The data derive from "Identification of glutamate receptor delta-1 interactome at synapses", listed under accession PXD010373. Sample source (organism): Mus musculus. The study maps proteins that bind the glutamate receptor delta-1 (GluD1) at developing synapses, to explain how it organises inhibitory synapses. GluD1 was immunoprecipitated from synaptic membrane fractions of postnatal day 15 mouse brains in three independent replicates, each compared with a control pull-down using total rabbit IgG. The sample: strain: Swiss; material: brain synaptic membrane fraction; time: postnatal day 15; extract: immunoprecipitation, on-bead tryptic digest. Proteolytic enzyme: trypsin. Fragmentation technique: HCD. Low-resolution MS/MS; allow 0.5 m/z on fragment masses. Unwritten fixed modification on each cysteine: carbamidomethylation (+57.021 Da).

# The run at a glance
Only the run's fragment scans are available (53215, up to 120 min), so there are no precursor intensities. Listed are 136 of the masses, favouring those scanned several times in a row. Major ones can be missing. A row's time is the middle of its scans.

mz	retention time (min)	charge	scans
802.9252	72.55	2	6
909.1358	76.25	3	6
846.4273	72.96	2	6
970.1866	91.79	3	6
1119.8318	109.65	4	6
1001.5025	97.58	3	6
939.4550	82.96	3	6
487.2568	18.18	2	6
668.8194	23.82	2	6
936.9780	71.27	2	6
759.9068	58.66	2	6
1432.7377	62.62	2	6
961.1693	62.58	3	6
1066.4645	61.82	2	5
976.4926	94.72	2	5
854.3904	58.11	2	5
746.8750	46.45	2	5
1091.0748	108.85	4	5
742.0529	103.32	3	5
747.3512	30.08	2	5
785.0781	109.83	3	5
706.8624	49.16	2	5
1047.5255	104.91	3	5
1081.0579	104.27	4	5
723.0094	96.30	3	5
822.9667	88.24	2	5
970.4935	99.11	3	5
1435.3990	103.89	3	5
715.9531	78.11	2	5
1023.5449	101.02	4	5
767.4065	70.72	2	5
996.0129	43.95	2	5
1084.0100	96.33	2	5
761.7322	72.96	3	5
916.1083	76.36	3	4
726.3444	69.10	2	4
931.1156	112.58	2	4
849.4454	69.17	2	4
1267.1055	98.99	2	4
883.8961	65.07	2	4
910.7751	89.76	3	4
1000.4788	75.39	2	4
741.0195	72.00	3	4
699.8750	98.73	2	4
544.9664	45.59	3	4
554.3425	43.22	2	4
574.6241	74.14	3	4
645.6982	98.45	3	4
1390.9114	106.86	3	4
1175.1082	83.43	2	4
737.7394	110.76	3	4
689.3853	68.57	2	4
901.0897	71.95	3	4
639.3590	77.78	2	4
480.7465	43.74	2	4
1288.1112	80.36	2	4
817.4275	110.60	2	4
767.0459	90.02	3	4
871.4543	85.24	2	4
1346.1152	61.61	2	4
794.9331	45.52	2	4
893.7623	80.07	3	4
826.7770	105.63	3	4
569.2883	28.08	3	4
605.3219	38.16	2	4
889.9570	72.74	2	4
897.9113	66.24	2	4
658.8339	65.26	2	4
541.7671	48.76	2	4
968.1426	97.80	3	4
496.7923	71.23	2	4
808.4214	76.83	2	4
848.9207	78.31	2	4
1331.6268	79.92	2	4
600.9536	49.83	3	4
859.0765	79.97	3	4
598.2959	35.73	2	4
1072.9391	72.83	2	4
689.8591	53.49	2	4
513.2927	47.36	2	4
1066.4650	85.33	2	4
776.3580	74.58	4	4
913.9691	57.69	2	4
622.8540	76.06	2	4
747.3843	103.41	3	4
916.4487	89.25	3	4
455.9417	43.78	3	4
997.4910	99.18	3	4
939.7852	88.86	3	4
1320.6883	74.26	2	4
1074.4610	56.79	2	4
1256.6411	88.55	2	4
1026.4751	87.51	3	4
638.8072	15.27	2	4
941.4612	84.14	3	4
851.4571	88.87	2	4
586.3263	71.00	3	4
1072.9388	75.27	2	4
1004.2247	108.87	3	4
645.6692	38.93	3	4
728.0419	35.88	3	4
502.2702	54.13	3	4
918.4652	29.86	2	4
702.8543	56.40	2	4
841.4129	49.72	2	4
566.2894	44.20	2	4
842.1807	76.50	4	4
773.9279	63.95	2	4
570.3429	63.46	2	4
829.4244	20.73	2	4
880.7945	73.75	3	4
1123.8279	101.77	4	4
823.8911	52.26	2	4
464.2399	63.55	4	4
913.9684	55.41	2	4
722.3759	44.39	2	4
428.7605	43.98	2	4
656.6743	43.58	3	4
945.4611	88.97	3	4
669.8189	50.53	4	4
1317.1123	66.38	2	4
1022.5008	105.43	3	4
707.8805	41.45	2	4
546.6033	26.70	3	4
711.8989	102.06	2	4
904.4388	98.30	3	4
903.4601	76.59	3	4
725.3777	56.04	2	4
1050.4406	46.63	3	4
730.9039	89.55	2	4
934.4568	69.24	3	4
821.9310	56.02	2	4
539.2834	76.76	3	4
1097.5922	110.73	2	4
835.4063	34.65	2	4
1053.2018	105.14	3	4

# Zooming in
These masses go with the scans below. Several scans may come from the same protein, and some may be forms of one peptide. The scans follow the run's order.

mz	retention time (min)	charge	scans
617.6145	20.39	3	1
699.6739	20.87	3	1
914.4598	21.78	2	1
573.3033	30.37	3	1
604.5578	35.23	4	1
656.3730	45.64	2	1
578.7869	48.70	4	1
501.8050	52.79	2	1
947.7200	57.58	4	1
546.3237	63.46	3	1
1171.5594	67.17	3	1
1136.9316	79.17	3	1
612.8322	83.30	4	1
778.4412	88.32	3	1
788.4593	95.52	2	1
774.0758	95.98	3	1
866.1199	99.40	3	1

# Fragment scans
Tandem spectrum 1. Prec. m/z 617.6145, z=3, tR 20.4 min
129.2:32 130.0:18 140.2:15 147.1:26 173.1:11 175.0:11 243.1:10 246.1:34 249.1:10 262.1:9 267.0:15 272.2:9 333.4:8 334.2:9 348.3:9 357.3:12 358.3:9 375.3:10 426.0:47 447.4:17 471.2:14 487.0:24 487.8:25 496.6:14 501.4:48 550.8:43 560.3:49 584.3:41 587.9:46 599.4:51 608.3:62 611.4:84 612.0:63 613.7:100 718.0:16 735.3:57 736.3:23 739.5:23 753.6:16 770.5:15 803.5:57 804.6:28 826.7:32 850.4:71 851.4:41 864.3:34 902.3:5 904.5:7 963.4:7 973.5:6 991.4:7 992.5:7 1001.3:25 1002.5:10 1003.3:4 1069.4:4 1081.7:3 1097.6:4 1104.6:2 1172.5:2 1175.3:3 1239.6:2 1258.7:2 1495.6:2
Peaks accounted for:
| m/z | ion |
|---|---|
| 147.1 | y1 +K |
| 246.1 | y2 +V |
| 375.3 | y3 +E |
| 850.4 | y7 |
| 426.0 | y7²⁺ |
| 735.3 | b6 |
| 864.3 | b7 +E |
| 1001.3 | b8 +H |
| 501.4 | b8²⁺ |
| 803.5 | b13²⁺ |
| 129.2 | y1-H2O |
| 584.3 | b10-H2O²⁺ |
| 851.4 | y7 13C |
| 1002.5 | b8 13C |
Candidates, best first:
1. NGRYEDEHPSYQEVK (almost certain)

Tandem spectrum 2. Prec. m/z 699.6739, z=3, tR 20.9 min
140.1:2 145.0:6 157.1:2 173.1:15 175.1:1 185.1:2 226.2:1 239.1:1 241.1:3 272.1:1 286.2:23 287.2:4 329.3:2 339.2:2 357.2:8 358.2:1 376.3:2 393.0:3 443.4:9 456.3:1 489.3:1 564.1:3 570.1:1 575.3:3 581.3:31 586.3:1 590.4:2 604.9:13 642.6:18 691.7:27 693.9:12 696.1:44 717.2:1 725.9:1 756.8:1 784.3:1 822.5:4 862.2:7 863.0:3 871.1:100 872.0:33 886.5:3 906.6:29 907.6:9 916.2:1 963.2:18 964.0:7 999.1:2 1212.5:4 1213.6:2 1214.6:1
Peaks accounted for:
| m/z | ion |
|---|---|
| 590.4 | y6 |
| 393.0 | y8²⁺ +HG |
| 443.4 | y9²⁺ +T |
| 822.5 | y16²⁺ |
| 871.1 | y17²⁺ +P |
| 581.3 | y17³⁺ |
| 906.6 | y18²⁺ +A |
| 604.9 | y18³⁺ |
| 963.2 | y19²⁺ +L |
| 642.6 | y19³⁺ |
| 173.1 | b2 +TA |
| 286.2 | b3 +L |
| 357.2 | b4 +A |
| 1212.5 | b12 |
| 145.0 | a2 |
| 693.9 | precursor-H2O³⁺ |
| 358.2 | b4 13C |
| 1213.6 | b12 13C |
Candidates, best first:
1. TALAPGNDRNSDTHGTLGSGR (almost certain)

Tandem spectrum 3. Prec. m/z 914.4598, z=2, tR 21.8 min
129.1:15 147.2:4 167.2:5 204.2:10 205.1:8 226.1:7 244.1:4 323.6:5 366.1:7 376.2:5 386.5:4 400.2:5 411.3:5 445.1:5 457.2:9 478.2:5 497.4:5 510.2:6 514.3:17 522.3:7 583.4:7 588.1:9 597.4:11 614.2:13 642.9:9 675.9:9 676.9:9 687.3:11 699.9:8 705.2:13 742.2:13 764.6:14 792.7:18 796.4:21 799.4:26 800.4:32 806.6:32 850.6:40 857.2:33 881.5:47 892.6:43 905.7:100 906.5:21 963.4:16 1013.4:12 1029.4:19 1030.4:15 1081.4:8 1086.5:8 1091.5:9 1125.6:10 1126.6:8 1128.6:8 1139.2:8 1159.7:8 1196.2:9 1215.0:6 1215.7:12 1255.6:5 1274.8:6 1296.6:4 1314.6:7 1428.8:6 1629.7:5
Peaks accounted for:
| m/z | ion |
|---|---|
| 147.2 | y1 +K |
| 514.3 | y4 +HTE |
| 742.2 | y6 +ID |
| 522.3 | y9²⁺ +EAT |
| 1428.8 | y13 |
| 764.6 | y14²⁺ +V |
| 850.6 | y16²⁺ +AT |
| 400.2 | b4 |
| 457.2 | b5 +G |
| 1086.5 | b11 |
| 1314.6 | b13 +ID |
| 129.1 | y1-H2O |
| 497.4 | y4-NH3 |
| 1296.6 | b13-H2O |
| 905.7 | precursor-H2O²⁺ |
Candidates, best first:
1. KATVGQAEEATIDHTEK (highly likely)

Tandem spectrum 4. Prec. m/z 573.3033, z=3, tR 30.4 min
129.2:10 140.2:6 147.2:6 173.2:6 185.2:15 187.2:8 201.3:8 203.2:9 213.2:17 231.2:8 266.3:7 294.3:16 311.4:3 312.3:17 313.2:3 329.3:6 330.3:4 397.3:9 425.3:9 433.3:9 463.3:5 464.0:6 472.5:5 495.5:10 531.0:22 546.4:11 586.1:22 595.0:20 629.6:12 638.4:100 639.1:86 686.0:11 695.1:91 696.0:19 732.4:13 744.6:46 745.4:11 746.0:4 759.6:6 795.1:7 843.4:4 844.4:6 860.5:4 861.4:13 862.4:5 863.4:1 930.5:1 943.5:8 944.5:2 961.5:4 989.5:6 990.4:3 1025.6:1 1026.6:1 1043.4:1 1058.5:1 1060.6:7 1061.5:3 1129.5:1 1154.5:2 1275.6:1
Peaks accounted for:
| m/z | ion |
|---|---|
| 147.2 | y1 +K |
| 433.3 | y4 +SQA |
| 546.4 | y5 +L |
| 732.4 | y7 +GE |
| 861.4 | y8 +E |
| 989.5 | y9 +K |
| 495.5 | y9²⁺ |
| 1060.6 | y10 +A |
| 531.0 | y10²⁺ |
| 595.0 | y11²⁺ +Q |
| 397.3 | y11³⁺ |
| 1275.6 | y12 +S |
| 638.4 | y12²⁺ |
| 695.1 | y13²⁺ +L |
| 744.6 | y14²⁺ +V |
| 795.1 | y15²⁺ +T |
| 231.2 | b2 +ET |
| 129.2 | y1-H2O |
| 844.4 | y8-NH3 |
| 629.6 | y12-H2O²⁺ |
| 686.0 | y13-H2O²⁺ |
| 312.3 | b3-H2O |
| 425.3 | b4-H2O |
| 203.2 | a2 |
| 862.4 | y8 13C |
| 990.4 | y9 13C |
| 1061.5 | y10 13C |
Candidates, best first:
1. ETVLSQAKEGELSQAK (almost certain)

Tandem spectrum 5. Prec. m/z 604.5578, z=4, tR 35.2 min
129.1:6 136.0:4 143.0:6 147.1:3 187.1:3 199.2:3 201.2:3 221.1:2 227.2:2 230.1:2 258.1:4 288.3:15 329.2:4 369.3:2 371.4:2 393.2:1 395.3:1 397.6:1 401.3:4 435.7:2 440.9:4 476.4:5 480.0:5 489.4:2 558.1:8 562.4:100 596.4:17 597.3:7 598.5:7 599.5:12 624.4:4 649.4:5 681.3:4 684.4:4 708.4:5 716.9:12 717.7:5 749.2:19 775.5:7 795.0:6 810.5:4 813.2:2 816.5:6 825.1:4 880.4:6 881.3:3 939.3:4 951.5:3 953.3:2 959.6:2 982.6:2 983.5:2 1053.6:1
Peaks accounted for:
| m/z | ion |
|---|---|
| 401.3 | y3 +PER |
| 201.2 | y3²⁺ |
| 775.5 | y14²⁺ |
| 825.1 | y15²⁺ +V |
| 716.9 | y20³⁺ |
| 951.5 | b19²⁺ |
| 143.0 | a2 |
| 562.4 | b17-H2O³⁺ or b17-NH3³⁺ |
| 749.2 | y21³⁺ or b8-H2O |
Candidates, best first:
1. GLPPSSPMVSSAHNPNKAEIPER (almost certain)

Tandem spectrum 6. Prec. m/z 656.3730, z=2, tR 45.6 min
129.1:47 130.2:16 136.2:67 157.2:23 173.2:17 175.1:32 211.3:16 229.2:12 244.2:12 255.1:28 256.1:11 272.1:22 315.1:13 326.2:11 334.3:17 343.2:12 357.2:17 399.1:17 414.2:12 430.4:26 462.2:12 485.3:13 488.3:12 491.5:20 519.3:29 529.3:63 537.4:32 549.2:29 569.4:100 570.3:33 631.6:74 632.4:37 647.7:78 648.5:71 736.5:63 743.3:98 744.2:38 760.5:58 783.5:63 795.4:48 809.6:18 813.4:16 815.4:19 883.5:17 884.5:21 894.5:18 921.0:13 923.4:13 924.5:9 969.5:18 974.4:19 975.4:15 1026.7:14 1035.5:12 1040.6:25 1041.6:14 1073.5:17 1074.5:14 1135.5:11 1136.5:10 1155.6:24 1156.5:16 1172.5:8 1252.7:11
Peaks accounted for:
| m/z | ion |
|---|---|
| 175.1 | y1 +R |
| 272.1 | y2 +P |
| 343.2 | y3 +A |
| 569.4 | y5 +LL |
| 783.5 | y7 +VD |
| 1155.6 | y11 |
| 315.1 | b3 +RAS |
| 414.2 | b4 +V |
| 529.3 | b5 +D |
| 743.3 | b7 +VD |
| 969.5 | b9 +LL |
| 485.3 | b9²⁺ |
| 1040.6 | b10 +A |
| 157.2 | y1-H2O |
| 255.1 | y2-NH3 |
| 326.2 | y3-NH3 |
| 129.1 | a1 |
| 647.7 | precursor-H2O²⁺ |
| 570.3 | y5 13C |
| 744.2 | b7 13C |
| 1041.6 | b10 13C |
| 1156.5 | y11 13C |
Candidates, best first:
1. RASVDVDLLAPR (almost certain)

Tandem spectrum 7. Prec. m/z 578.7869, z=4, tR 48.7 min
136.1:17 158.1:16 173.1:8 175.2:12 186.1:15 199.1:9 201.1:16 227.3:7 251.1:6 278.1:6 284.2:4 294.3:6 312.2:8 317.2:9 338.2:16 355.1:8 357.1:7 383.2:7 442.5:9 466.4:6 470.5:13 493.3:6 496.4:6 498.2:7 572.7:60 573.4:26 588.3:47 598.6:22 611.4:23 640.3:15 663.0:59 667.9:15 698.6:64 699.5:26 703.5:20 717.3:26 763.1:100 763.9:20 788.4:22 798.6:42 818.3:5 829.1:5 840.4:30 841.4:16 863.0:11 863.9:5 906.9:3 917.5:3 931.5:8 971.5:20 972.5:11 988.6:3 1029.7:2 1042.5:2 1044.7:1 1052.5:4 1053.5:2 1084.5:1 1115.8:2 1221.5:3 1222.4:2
Peaks accounted for:
| m/z | ion |
|---|---|
| 175.2 | y1 +R |
| 338.2 | y2 +Y |
| 251.1 | y3²⁺ +Y |
| 588.3 | y4 +S |
| 717.3 | y5 +E |
| 788.4 | y6 +A |
| 917.5 | y7 +E |
| 498.2 | b5 |
| 611.4 | b6 +L |
| 598.6 | b11²⁺ |
| 663.0 | b12²⁺ +E |
| 442.5 | b12³⁺ |
| 698.6 | b13²⁺ +A |
| 763.1 | b14²⁺ +E |
| 798.6 | b15²⁺ +A |
| 863.0 | b16²⁺ +E |
| 906.9 | b17²⁺ +S |
| 158.1 | y1-NH3 |
| 971.5 | y8-NH3 |
| 136.1 | imm. Y |
| 972.5 | y8-NH3 13C |
Candidates, best first:
1. RQVGGLAEREVEAEAESYYR (almost certain)

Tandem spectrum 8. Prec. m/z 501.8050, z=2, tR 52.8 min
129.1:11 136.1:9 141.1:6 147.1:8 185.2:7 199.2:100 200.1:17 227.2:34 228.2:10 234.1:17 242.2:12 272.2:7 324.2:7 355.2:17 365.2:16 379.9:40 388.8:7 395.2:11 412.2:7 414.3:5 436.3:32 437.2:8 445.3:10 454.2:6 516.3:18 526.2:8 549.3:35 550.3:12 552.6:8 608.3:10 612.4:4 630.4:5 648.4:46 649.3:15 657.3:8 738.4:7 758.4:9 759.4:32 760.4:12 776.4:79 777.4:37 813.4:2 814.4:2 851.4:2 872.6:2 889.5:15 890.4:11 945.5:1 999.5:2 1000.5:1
Peaks accounted for:
| m/z | ion |
|---|---|
| 147.1 | y1 +K |
| 234.1 | y2 +S |
| 365.2 | y3 +M |
| 436.3 | y4 +A |
| 549.3 | y5 +I |
| 648.4 | y6 +V |
| 776.4 | y7 +Q |
| 388.8 | y7²⁺ |
| 889.5 | y8 +L |
| 445.3 | y8²⁺ |
| 227.2 | b2 +LL |
| 355.2 | b3 +Q |
| 454.2 | b4 +V |
| 129.1 | y1-H2O |
| 630.4 | y6-H2O |
| 758.4 | y7-H2O |
| 379.9 | y7-H2O²⁺ |
| 872.6 | y8-NH3 |
| 199.2 | a2 |
| 649.3 | y6 13C |
| 777.4 | y7 13C |
| 890.4 | y8 13C |
Candidates, best first:
1. LLQVIAMSK (almost certain)

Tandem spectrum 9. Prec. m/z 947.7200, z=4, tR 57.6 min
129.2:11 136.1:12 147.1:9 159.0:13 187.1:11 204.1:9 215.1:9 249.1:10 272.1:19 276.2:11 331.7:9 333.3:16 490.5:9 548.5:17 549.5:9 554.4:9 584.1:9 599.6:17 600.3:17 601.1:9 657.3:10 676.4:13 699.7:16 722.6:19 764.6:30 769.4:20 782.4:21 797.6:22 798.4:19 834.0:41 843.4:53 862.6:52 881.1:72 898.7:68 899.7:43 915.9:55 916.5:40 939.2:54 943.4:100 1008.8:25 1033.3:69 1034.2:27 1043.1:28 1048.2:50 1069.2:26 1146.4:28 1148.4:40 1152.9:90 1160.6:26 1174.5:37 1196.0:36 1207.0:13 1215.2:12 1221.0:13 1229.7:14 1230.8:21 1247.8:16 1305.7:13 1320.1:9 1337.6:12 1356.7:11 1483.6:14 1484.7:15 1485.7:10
Peaks accounted for:
| m/z | ion |
|---|---|
| 147.1 | y1 +K |
| 333.3 | y2 +W |
| 1148.4 | y10 |
| 915.9 | y16²⁺ |
| 1033.3 | y18²⁺ +PH |
| 782.4 | y21³⁺ +AHA |
| 1337.6 | y24²⁺ +TID |
| 272.1 | b3 +SPS |
| 862.6 | b17²⁺ |
| 1048.2 | b20²⁺ +PHH |
| 1146.4 | b22²⁺ +PV |
| 764.6 | b22³⁺ |
| 1196.0 | b23²⁺ +V |
| 797.6 | b23³⁺ |
| 843.4 | b24³⁺ +H |
| 881.1 | b25³⁺ +L |
| 1152.9 | b33³⁺ |
| 129.2 | y1-H2O |
| 943.4 | precursor-H2O⁴⁺ |
| 159.0 | imm. W |
Candidates, best first:
1. SPSDRDSASIVTIDAHAPHHPVVHLSAGSTPWEWK (highly likely)

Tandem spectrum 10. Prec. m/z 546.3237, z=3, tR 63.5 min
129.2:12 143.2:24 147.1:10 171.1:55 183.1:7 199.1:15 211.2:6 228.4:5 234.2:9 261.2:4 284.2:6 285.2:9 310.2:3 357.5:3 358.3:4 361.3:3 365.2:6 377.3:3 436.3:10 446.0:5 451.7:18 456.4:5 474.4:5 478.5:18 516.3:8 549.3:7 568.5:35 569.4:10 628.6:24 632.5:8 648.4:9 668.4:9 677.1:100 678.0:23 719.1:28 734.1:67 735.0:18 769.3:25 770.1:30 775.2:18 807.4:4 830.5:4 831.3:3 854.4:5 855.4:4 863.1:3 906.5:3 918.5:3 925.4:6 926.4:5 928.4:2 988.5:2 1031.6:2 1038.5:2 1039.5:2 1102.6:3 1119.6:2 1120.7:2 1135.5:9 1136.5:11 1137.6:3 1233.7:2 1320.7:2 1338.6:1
Compared with scan 8, this peptide measures about 634.35 Da heavier. The peaks in common include that scan's y1, y2, y4, y5 and y6.
Peaks accounted for:
| m/z | ion |
|---|---|
| 147.1 | y1 +K |
| 234.2 | y2 +S |
| 183.1 | y3²⁺ +M |
| 436.3 | y4 +A |
| 549.3 | y5 +I |
| 648.4 | y6 +V |
| 628.6 | y11²⁺ |
| 677.1 | y12²⁺ +P |
| 451.7 | y12³⁺ |
| 734.1 | y13²⁺ +N |
| 769.3 | y14²⁺ +A |
| 171.1 | b2 +VA |
| 285.2 | b3 +N |
| 129.2 | y1-H2O |
| 143.2 | a2 or b3²⁺ |
| 668.4 | y12-NH3²⁺ or y12-H2O²⁺ |
Candidates, best first:
1. VANPPRLLQVIAMSK (almost certain)

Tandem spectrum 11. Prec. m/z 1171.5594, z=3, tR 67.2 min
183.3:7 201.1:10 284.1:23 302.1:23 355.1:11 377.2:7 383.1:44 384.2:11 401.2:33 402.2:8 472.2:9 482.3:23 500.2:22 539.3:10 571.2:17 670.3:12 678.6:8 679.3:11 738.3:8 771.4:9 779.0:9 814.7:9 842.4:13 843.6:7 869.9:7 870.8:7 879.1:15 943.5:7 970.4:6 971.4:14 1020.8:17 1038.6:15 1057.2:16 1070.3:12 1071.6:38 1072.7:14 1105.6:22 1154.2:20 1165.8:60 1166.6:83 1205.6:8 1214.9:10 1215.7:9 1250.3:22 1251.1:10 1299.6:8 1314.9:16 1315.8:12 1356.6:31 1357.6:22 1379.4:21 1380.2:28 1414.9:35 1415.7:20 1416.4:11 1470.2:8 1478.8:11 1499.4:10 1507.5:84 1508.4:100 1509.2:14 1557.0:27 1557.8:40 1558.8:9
Peaks accounted for:
| m/z | ion |
|---|---|
| 377.2 | y3 +TEK |
| 571.2 | y5 +GH |
| 670.3 | y6 +V |
| 771.4 | y7 +T |
| 842.4 | y8 +A |
| 971.4 | y9 +E |
| 1299.6 | y12 +QAE |
| 1356.6 | y13 +G |
| 1057.2 | y20²⁺ |
| 1214.9 | y23²⁺ +TVD |
| 1250.3 | y24²⁺ +A |
| 1314.9 | y25²⁺ +E |
| 1379.4 | y26²⁺ +E |
| 1414.9 | y27²⁺ +A |
| 1478.8 | y28²⁺ +Q |
| 1507.5 | y29²⁺ +G |
| 1071.6 | y31³⁺ +VV |
| 201.1 | b2 +EA |
| 302.1 | b3 +T |
| 401.2 | b4 +V |
| 500.2 | b5 +V |
| 1205.6 | y23-H2O²⁺ |
| 183.3 | b2-H2O |
| 284.1 | b3-H2O |
| 383.1 | b4-H2O |
| 482.3 | b5-H2O |
| 539.3 | b6-H2O |
| 738.3 | b8-H2O |
| 472.2 | a5 |
| 779.0 | b15²⁺ or y15²⁺ |
| 814.7 | b16²⁺ or y16²⁺ |
| 879.1 | y17²⁺ or b17²⁺ |
| 1557.0 | y30²⁺ or y15 |
| 1165.8 | precursor-H2O³⁺ |
| 384.2 | b4-H2O 13C |
| 402.2 | b4 13C |
| 843.6 | y8 13C |
| 1357.6 | y13 13C |
Candidates, best first:
1. EATVVGQAEEATVDRAEEATVGQAEEATVGHTEK (almost certain)

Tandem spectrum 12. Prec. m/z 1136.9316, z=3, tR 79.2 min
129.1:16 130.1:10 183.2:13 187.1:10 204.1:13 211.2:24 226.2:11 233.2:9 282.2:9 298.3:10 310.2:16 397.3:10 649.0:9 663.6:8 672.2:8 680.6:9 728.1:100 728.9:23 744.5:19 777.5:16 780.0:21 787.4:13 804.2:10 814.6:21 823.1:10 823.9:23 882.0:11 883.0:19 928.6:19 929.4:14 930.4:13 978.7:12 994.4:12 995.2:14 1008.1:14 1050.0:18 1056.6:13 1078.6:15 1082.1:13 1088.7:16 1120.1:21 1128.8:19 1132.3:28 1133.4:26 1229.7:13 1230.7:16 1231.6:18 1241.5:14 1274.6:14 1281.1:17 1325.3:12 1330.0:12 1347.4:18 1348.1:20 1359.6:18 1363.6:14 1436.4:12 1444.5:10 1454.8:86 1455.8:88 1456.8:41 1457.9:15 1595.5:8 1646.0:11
Peaks accounted for:
| m/z | ion |
|---|---|
| 187.1 | y3²⁺ +IIK |
| 1229.7 | y11 |
| 1454.8 | y14 +PGA |
| 728.1 | y14²⁺ |
| 777.5 | y15²⁺ +V |
| 233.2 | b2 +TM |
| 804.2 | b7 |
| 1231.6 | b11 |
| 1359.6 | b13 +GA |
| 680.6 | b13²⁺ |
| 744.5 | b14²⁺ +Q |
| 780.0 | b15²⁺ +A |
| 928.6 | b18²⁺ +SPL |
| 129.1 | y1-H2O |
| 814.6 | b16-H2O²⁺ |
| 1455.8 | y14 13C |
Candidates, best first:
1. TMVSQQEKGIEGAQASPLVPGAGEIINTDNIIK (highly likely)

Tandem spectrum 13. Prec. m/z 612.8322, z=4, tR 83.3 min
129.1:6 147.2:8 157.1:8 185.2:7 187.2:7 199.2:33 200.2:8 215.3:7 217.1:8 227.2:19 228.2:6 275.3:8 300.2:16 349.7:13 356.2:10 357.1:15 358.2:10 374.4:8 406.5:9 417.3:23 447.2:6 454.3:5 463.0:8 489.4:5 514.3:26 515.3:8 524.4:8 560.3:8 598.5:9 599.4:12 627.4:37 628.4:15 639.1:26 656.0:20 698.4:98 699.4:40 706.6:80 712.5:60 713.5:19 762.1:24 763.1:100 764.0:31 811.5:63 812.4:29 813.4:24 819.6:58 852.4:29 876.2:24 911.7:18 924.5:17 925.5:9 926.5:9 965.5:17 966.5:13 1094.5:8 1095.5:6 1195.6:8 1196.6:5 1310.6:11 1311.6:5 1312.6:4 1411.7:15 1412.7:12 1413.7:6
Peaks accounted for:
| m/z | ion |
|---|---|
| 147.2 | y1 +K |
| 275.3 | y2 +K |
| 374.4 | y3 +V |
| 489.4 | y4 +D |
| 852.4 | y7 +SEF |
| 965.5 | y8 +I |
| 1094.5 | y9 +E |
| 1195.6 | y10 +T |
| 598.5 | y10²⁺ |
| 1310.6 | y11 +D |
| 656.0 | y11²⁺ |
| 1411.7 | y12 +T |
| 706.6 | y12²⁺ |
| 763.1 | y13²⁺ +I |
| 819.6 | y14²⁺ +I |
| 876.2 | y15²⁺ +I |
| 911.7 | y16²⁺ +A |
| 417.3 | b3 +RME |
| 514.3 | b4 +P |
| 698.4 | b6 +IA |
| 349.7 | b6²⁺ |
| 811.5 | b7 +I |
| 406.5 | b7²⁺ |
| 924.5 | b8 +I |
| 463.0 | b8²⁺ |
| 599.4 | a5 |
| 627.4 | b5 or b11²⁺ |
| 515.3 | b4 13C |
| 699.4 | b6 13C |
| 812.4 | b7 13C |
| 925.5 | b8 13C |
| 966.5 | y8 13C |
| 1095.5 | y9 13C |
| 1196.6 | y10 13C |
| 1311.6 | y11 13C |
| 1412.7 | y12 13C |
Candidates, best first:
1. RMEPIAIIITDTEISEFDVKK (almost certain)

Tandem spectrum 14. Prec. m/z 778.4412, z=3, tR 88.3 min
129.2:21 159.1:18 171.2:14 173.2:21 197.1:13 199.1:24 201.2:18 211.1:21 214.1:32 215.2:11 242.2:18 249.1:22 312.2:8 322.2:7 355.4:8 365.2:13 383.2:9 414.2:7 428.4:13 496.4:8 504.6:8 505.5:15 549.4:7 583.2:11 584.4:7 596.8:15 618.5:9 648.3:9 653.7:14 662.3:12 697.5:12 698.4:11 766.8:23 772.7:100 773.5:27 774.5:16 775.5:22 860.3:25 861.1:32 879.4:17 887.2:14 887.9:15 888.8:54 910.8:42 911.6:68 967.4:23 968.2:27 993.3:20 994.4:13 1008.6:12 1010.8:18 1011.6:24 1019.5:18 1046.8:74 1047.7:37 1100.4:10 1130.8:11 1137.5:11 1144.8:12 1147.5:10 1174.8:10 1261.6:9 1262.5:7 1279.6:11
Peaks accounted for:
| m/z | ion |
|---|---|
| 583.2 | y11²⁺ |
| 618.5 | y12²⁺ +A |
| 662.3 | y13²⁺ +S |
| 775.5 | y15²⁺ +VQ |
| 910.8 | y18²⁺ +TGL |
| 967.4 | y19²⁺ +L |
| 1046.8 | y21²⁺ +AS |
| 242.2 | b2 +QI |
| 1011.6 | b10 |
| 129.2 | y1-H2O |
| 496.4 | b5-NH3 |
| 214.1 | a2 |
| 383.2 | b4-NH3 or y11-H2O³⁺ |
| 772.7 | precursor-H2O³⁺ |
Candidates, best first:
1. QIASLTGLVQSALFKGPITSSSK (highly likely)

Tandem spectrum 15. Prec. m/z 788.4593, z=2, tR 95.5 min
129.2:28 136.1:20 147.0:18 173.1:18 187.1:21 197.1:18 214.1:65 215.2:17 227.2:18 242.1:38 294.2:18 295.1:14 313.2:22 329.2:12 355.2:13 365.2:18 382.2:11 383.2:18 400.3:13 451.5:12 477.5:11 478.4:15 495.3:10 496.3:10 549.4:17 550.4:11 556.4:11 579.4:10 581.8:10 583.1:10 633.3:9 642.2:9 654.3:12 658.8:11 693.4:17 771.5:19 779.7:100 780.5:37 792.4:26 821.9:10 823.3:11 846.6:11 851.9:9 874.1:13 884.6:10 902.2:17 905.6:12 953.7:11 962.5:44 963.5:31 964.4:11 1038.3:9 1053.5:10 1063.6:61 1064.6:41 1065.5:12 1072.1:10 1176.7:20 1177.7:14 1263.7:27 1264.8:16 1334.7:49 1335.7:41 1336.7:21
Peaks accounted for:
| m/z | ion |
|---|---|
| 147.0 | y1 +K |
| 294.2 | y2 +F |
| 478.4 | y4 +AL |
| 693.4 | y6 +QS |
| 792.4 | y7 +V |
| 905.6 | y8 +L |
| 962.5 | y9 +G |
| 1063.6 | y10 +T |
| 1176.7 | y11 +L |
| 1263.7 | y12 +S |
| 1334.7 | y13 +A |
| 242.1 | b2 +QI |
| 313.2 | b3 +A |
| 400.3 | b4 +S |
| 129.2 | y1-H2O |
| 382.2 | b4-H2O |
| 383.2 | b4-NH3 |
| 495.3 | b5-H2O |
| 654.3 | b7-NH3 |
| 214.1 | a2 |
| 779.7 | precursor-H2O²⁺ |
| 963.5 | y9 13C |
| 1064.6 | y10 13C |
| 1177.7 | y11 13C |
| 1264.8 | y12 13C |
| 1335.7 | y13 13C |
Candidates, best first:
1. QIASLTGLVQSALFK (almost certain)

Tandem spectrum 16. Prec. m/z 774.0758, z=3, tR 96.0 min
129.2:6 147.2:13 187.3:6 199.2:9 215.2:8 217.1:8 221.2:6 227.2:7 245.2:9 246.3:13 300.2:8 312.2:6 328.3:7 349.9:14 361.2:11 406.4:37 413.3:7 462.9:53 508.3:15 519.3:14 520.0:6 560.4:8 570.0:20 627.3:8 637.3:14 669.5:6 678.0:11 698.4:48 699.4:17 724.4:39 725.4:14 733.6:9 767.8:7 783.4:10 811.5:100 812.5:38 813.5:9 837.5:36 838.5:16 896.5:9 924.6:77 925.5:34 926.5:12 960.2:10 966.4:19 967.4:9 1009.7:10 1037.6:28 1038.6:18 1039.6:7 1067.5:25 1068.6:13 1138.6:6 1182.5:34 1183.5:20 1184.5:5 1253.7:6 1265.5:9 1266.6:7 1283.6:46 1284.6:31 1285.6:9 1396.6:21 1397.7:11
Against scan 13, this peptide measures about 128.09 Da lighter. Recurring here: that scan's b6, b6²⁺, b7, b7²⁺, b8, b8²⁺ and y1. Moved by the same mass: that scan's y3 to 246.3 (y2 here), y4 to 361.2 (y3 here), y7 to 724.4 (y6 here), y8 to 837.5 (y7 here), y9 to 966.4 (y8 here).
Peaks accounted for:
| m/z | ion |
|---|---|
| 147.2 | y1 +K |
| 246.3 | y2 +V |
| 361.2 | y3 +D |
| 508.3 | y4 +F |
| 637.3 | y5 +E |
| 724.4 | y6 +S |
| 837.5 | y7 +I |
| 966.4 | y8 +E |
| 1067.5 | y9 +T |
| 1182.5 | y10 +D |
| 1283.6 | y11 +T |
| 1396.6 | y12 +I |
| 627.3 | b5 |
| 698.4 | b6 +A |
| 349.9 | b6²⁺ |
| 811.5 | b7 +I |
| 406.4 | b7²⁺ |
| 924.6 | b8 +I |
| 462.9 | b8²⁺ |
| 1037.6 | b9 +I |
| 519.3 | b9²⁺ |
| 1138.6 | b10 +T |
| 570.0 | b10²⁺ |
| 1253.7 | b11 +D |
| 678.0 | b12²⁺ +T |
| 733.6 | b13-H2O²⁺ |
| 783.4 | a7 |
| 896.5 | a8 |
| 1009.7 | a9 |
| 699.4 | b6 13C |
| 725.4 | y6 13C |
| 812.5 | b7 13C |
| 838.5 | y7 13C |
| 925.5 | b8 13C |
| 967.4 | y8 13C |
| 1038.6 | b9 13C |
| 1068.6 | y9 13C |
| 1183.5 | y10 13C |
| 1284.6 | y11 13C |
| 1397.7 | y12 13C |
Candidates, best first:
1. RMEPIAIIITDTEISEFDVK (almost certain)

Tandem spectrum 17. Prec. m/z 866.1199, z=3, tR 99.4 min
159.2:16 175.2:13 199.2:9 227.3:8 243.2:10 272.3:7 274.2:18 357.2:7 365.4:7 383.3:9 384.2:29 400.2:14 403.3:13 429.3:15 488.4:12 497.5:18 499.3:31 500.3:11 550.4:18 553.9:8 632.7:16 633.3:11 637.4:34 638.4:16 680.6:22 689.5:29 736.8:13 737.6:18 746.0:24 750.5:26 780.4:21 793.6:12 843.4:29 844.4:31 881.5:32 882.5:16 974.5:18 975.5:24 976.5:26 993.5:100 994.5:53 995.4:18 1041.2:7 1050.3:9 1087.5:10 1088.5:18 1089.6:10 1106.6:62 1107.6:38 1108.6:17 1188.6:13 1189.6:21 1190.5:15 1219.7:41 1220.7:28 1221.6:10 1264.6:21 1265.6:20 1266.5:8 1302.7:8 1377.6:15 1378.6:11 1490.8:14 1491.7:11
Peaks accounted for:
| m/z | ion |
|---|---|
| 175.2 | y1 +R |
| 274.2 | y2 +V |
| 403.3 | y3 +E |
| 550.4 | y4 +F |
| 637.4 | y5 +S |
| 750.5 | y6 +L |
| 993.5 | y8 +QD |
| 497.5 | y8²⁺ |
| 1106.6 | y9 +I |
| 553.9 | y9²⁺ |
| 1219.7 | y10 +L |
| 400.2 | b3 +FDH |
| 499.3 | b4 +V |
| 780.4 | b7 +PLA |
| 881.5 | b8 +T |
| 1264.6 | b12 |
| 632.7 | b12²⁺ |
| 1377.6 | b13 +I |
| 689.5 | b13²⁺ |
| 1490.8 | b14 +L |
| 746.0 | b14²⁺ |
| 975.5 | y8-H2O |
| 976.5 | y8-NH3 |
| 793.6 | b15-H2O²⁺ |
| 1088.5 | y9-H2O or b20-H2O²⁺ |
| 500.3 | b4 13C |
| 638.4 | y5 13C |
| 882.5 | b8 13C |
| 994.5 | y8 13C |
| 1107.6 | y9 13C |
| 1220.7 | y10 13C |
| 1265.6 | b12 13C |
| 1378.6 | b13 13C |
| 1491.7 | b14 13C |
Candidates, best first:
1. FDHVPLATPNGDILIQDLSFEVR (almost certain)

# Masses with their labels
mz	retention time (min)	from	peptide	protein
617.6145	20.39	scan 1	NGRYEDEHPSYQEVK	Lrrc7
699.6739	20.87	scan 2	TALAPGNDRNSDTHGTLGSGR	Mark4
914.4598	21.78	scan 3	KATVGQAEEATIDHTEK	Akap5
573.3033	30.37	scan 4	ETVLSQAKEGELSQAK	Akap5
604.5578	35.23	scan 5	GLPPSSPMVSSAHNPNKAEIPER	Mark4
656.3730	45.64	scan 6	RASVDVDLLAPR	Plppr3
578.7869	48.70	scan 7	RQVGGLAEREVEAEAESYYR	Plppr3
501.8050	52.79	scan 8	LLQVIAMSK	Plppr3
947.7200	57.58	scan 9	SPSDRDSASIVTIDAHAPHHPVVHLSAGSTPWEWK	Plppr3
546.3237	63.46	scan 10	VANPPRLLQVIAMSK	Plppr3
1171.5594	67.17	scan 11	EATVVGQAEEATVDRAEEATVGQAEEATVGHTEK	Akap5
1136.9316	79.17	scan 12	TMVSQQEKGIEGAQASPLVPGAGEIINTDNIIK	Abcd3
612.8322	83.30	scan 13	RMEPIAIIITDTEISEFDVKK	Akap5
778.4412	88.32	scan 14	QIASLTGLVQSALFKGPITSSSK	Skt
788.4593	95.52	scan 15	QIASLTGLVQSALFK	Skt
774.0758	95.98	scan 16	RMEPIAIIITDTEISEFDVK	Akap5
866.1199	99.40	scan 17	FDHVPLATPNGDILIQDLSFEVR	Abcd3

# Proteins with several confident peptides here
- Scans 2 and 5: 2 peptides of MAP/microtubule affinity-regulating kinase 4 (Mark4, Q8CIP4). These scans cover residues 5-25 and 468-490 of its 752 residues.
- Scans 3, 4, 11, 13 and 16: 5 peptides of A-kinase anchor protein 5 (Akap5, D3YVF0). These scans cover residues 361-393, 425-458 and 652-672 of its 745 residues.
- Scans 6, 7, 8, 9 and 10: 5 peptides of Phospholipid phosphatase-related protein type 3 (Plppr3, Q7TPB0). These scans cover residues 349-360, 537-551, 575-609 and 688-707 of its 716 residues.
- Scans 12 and 17: 2 peptides of ATP-binding cassette sub-family D member 3 (Abcd3, P55096). These scans cover residues 409-464 of its 659 residues.
- Scans 14 and 15: 2 peptides of Sickle tail protein (Skt, A2AQ25). These scans cover residues 569-591 of its 1946 residues.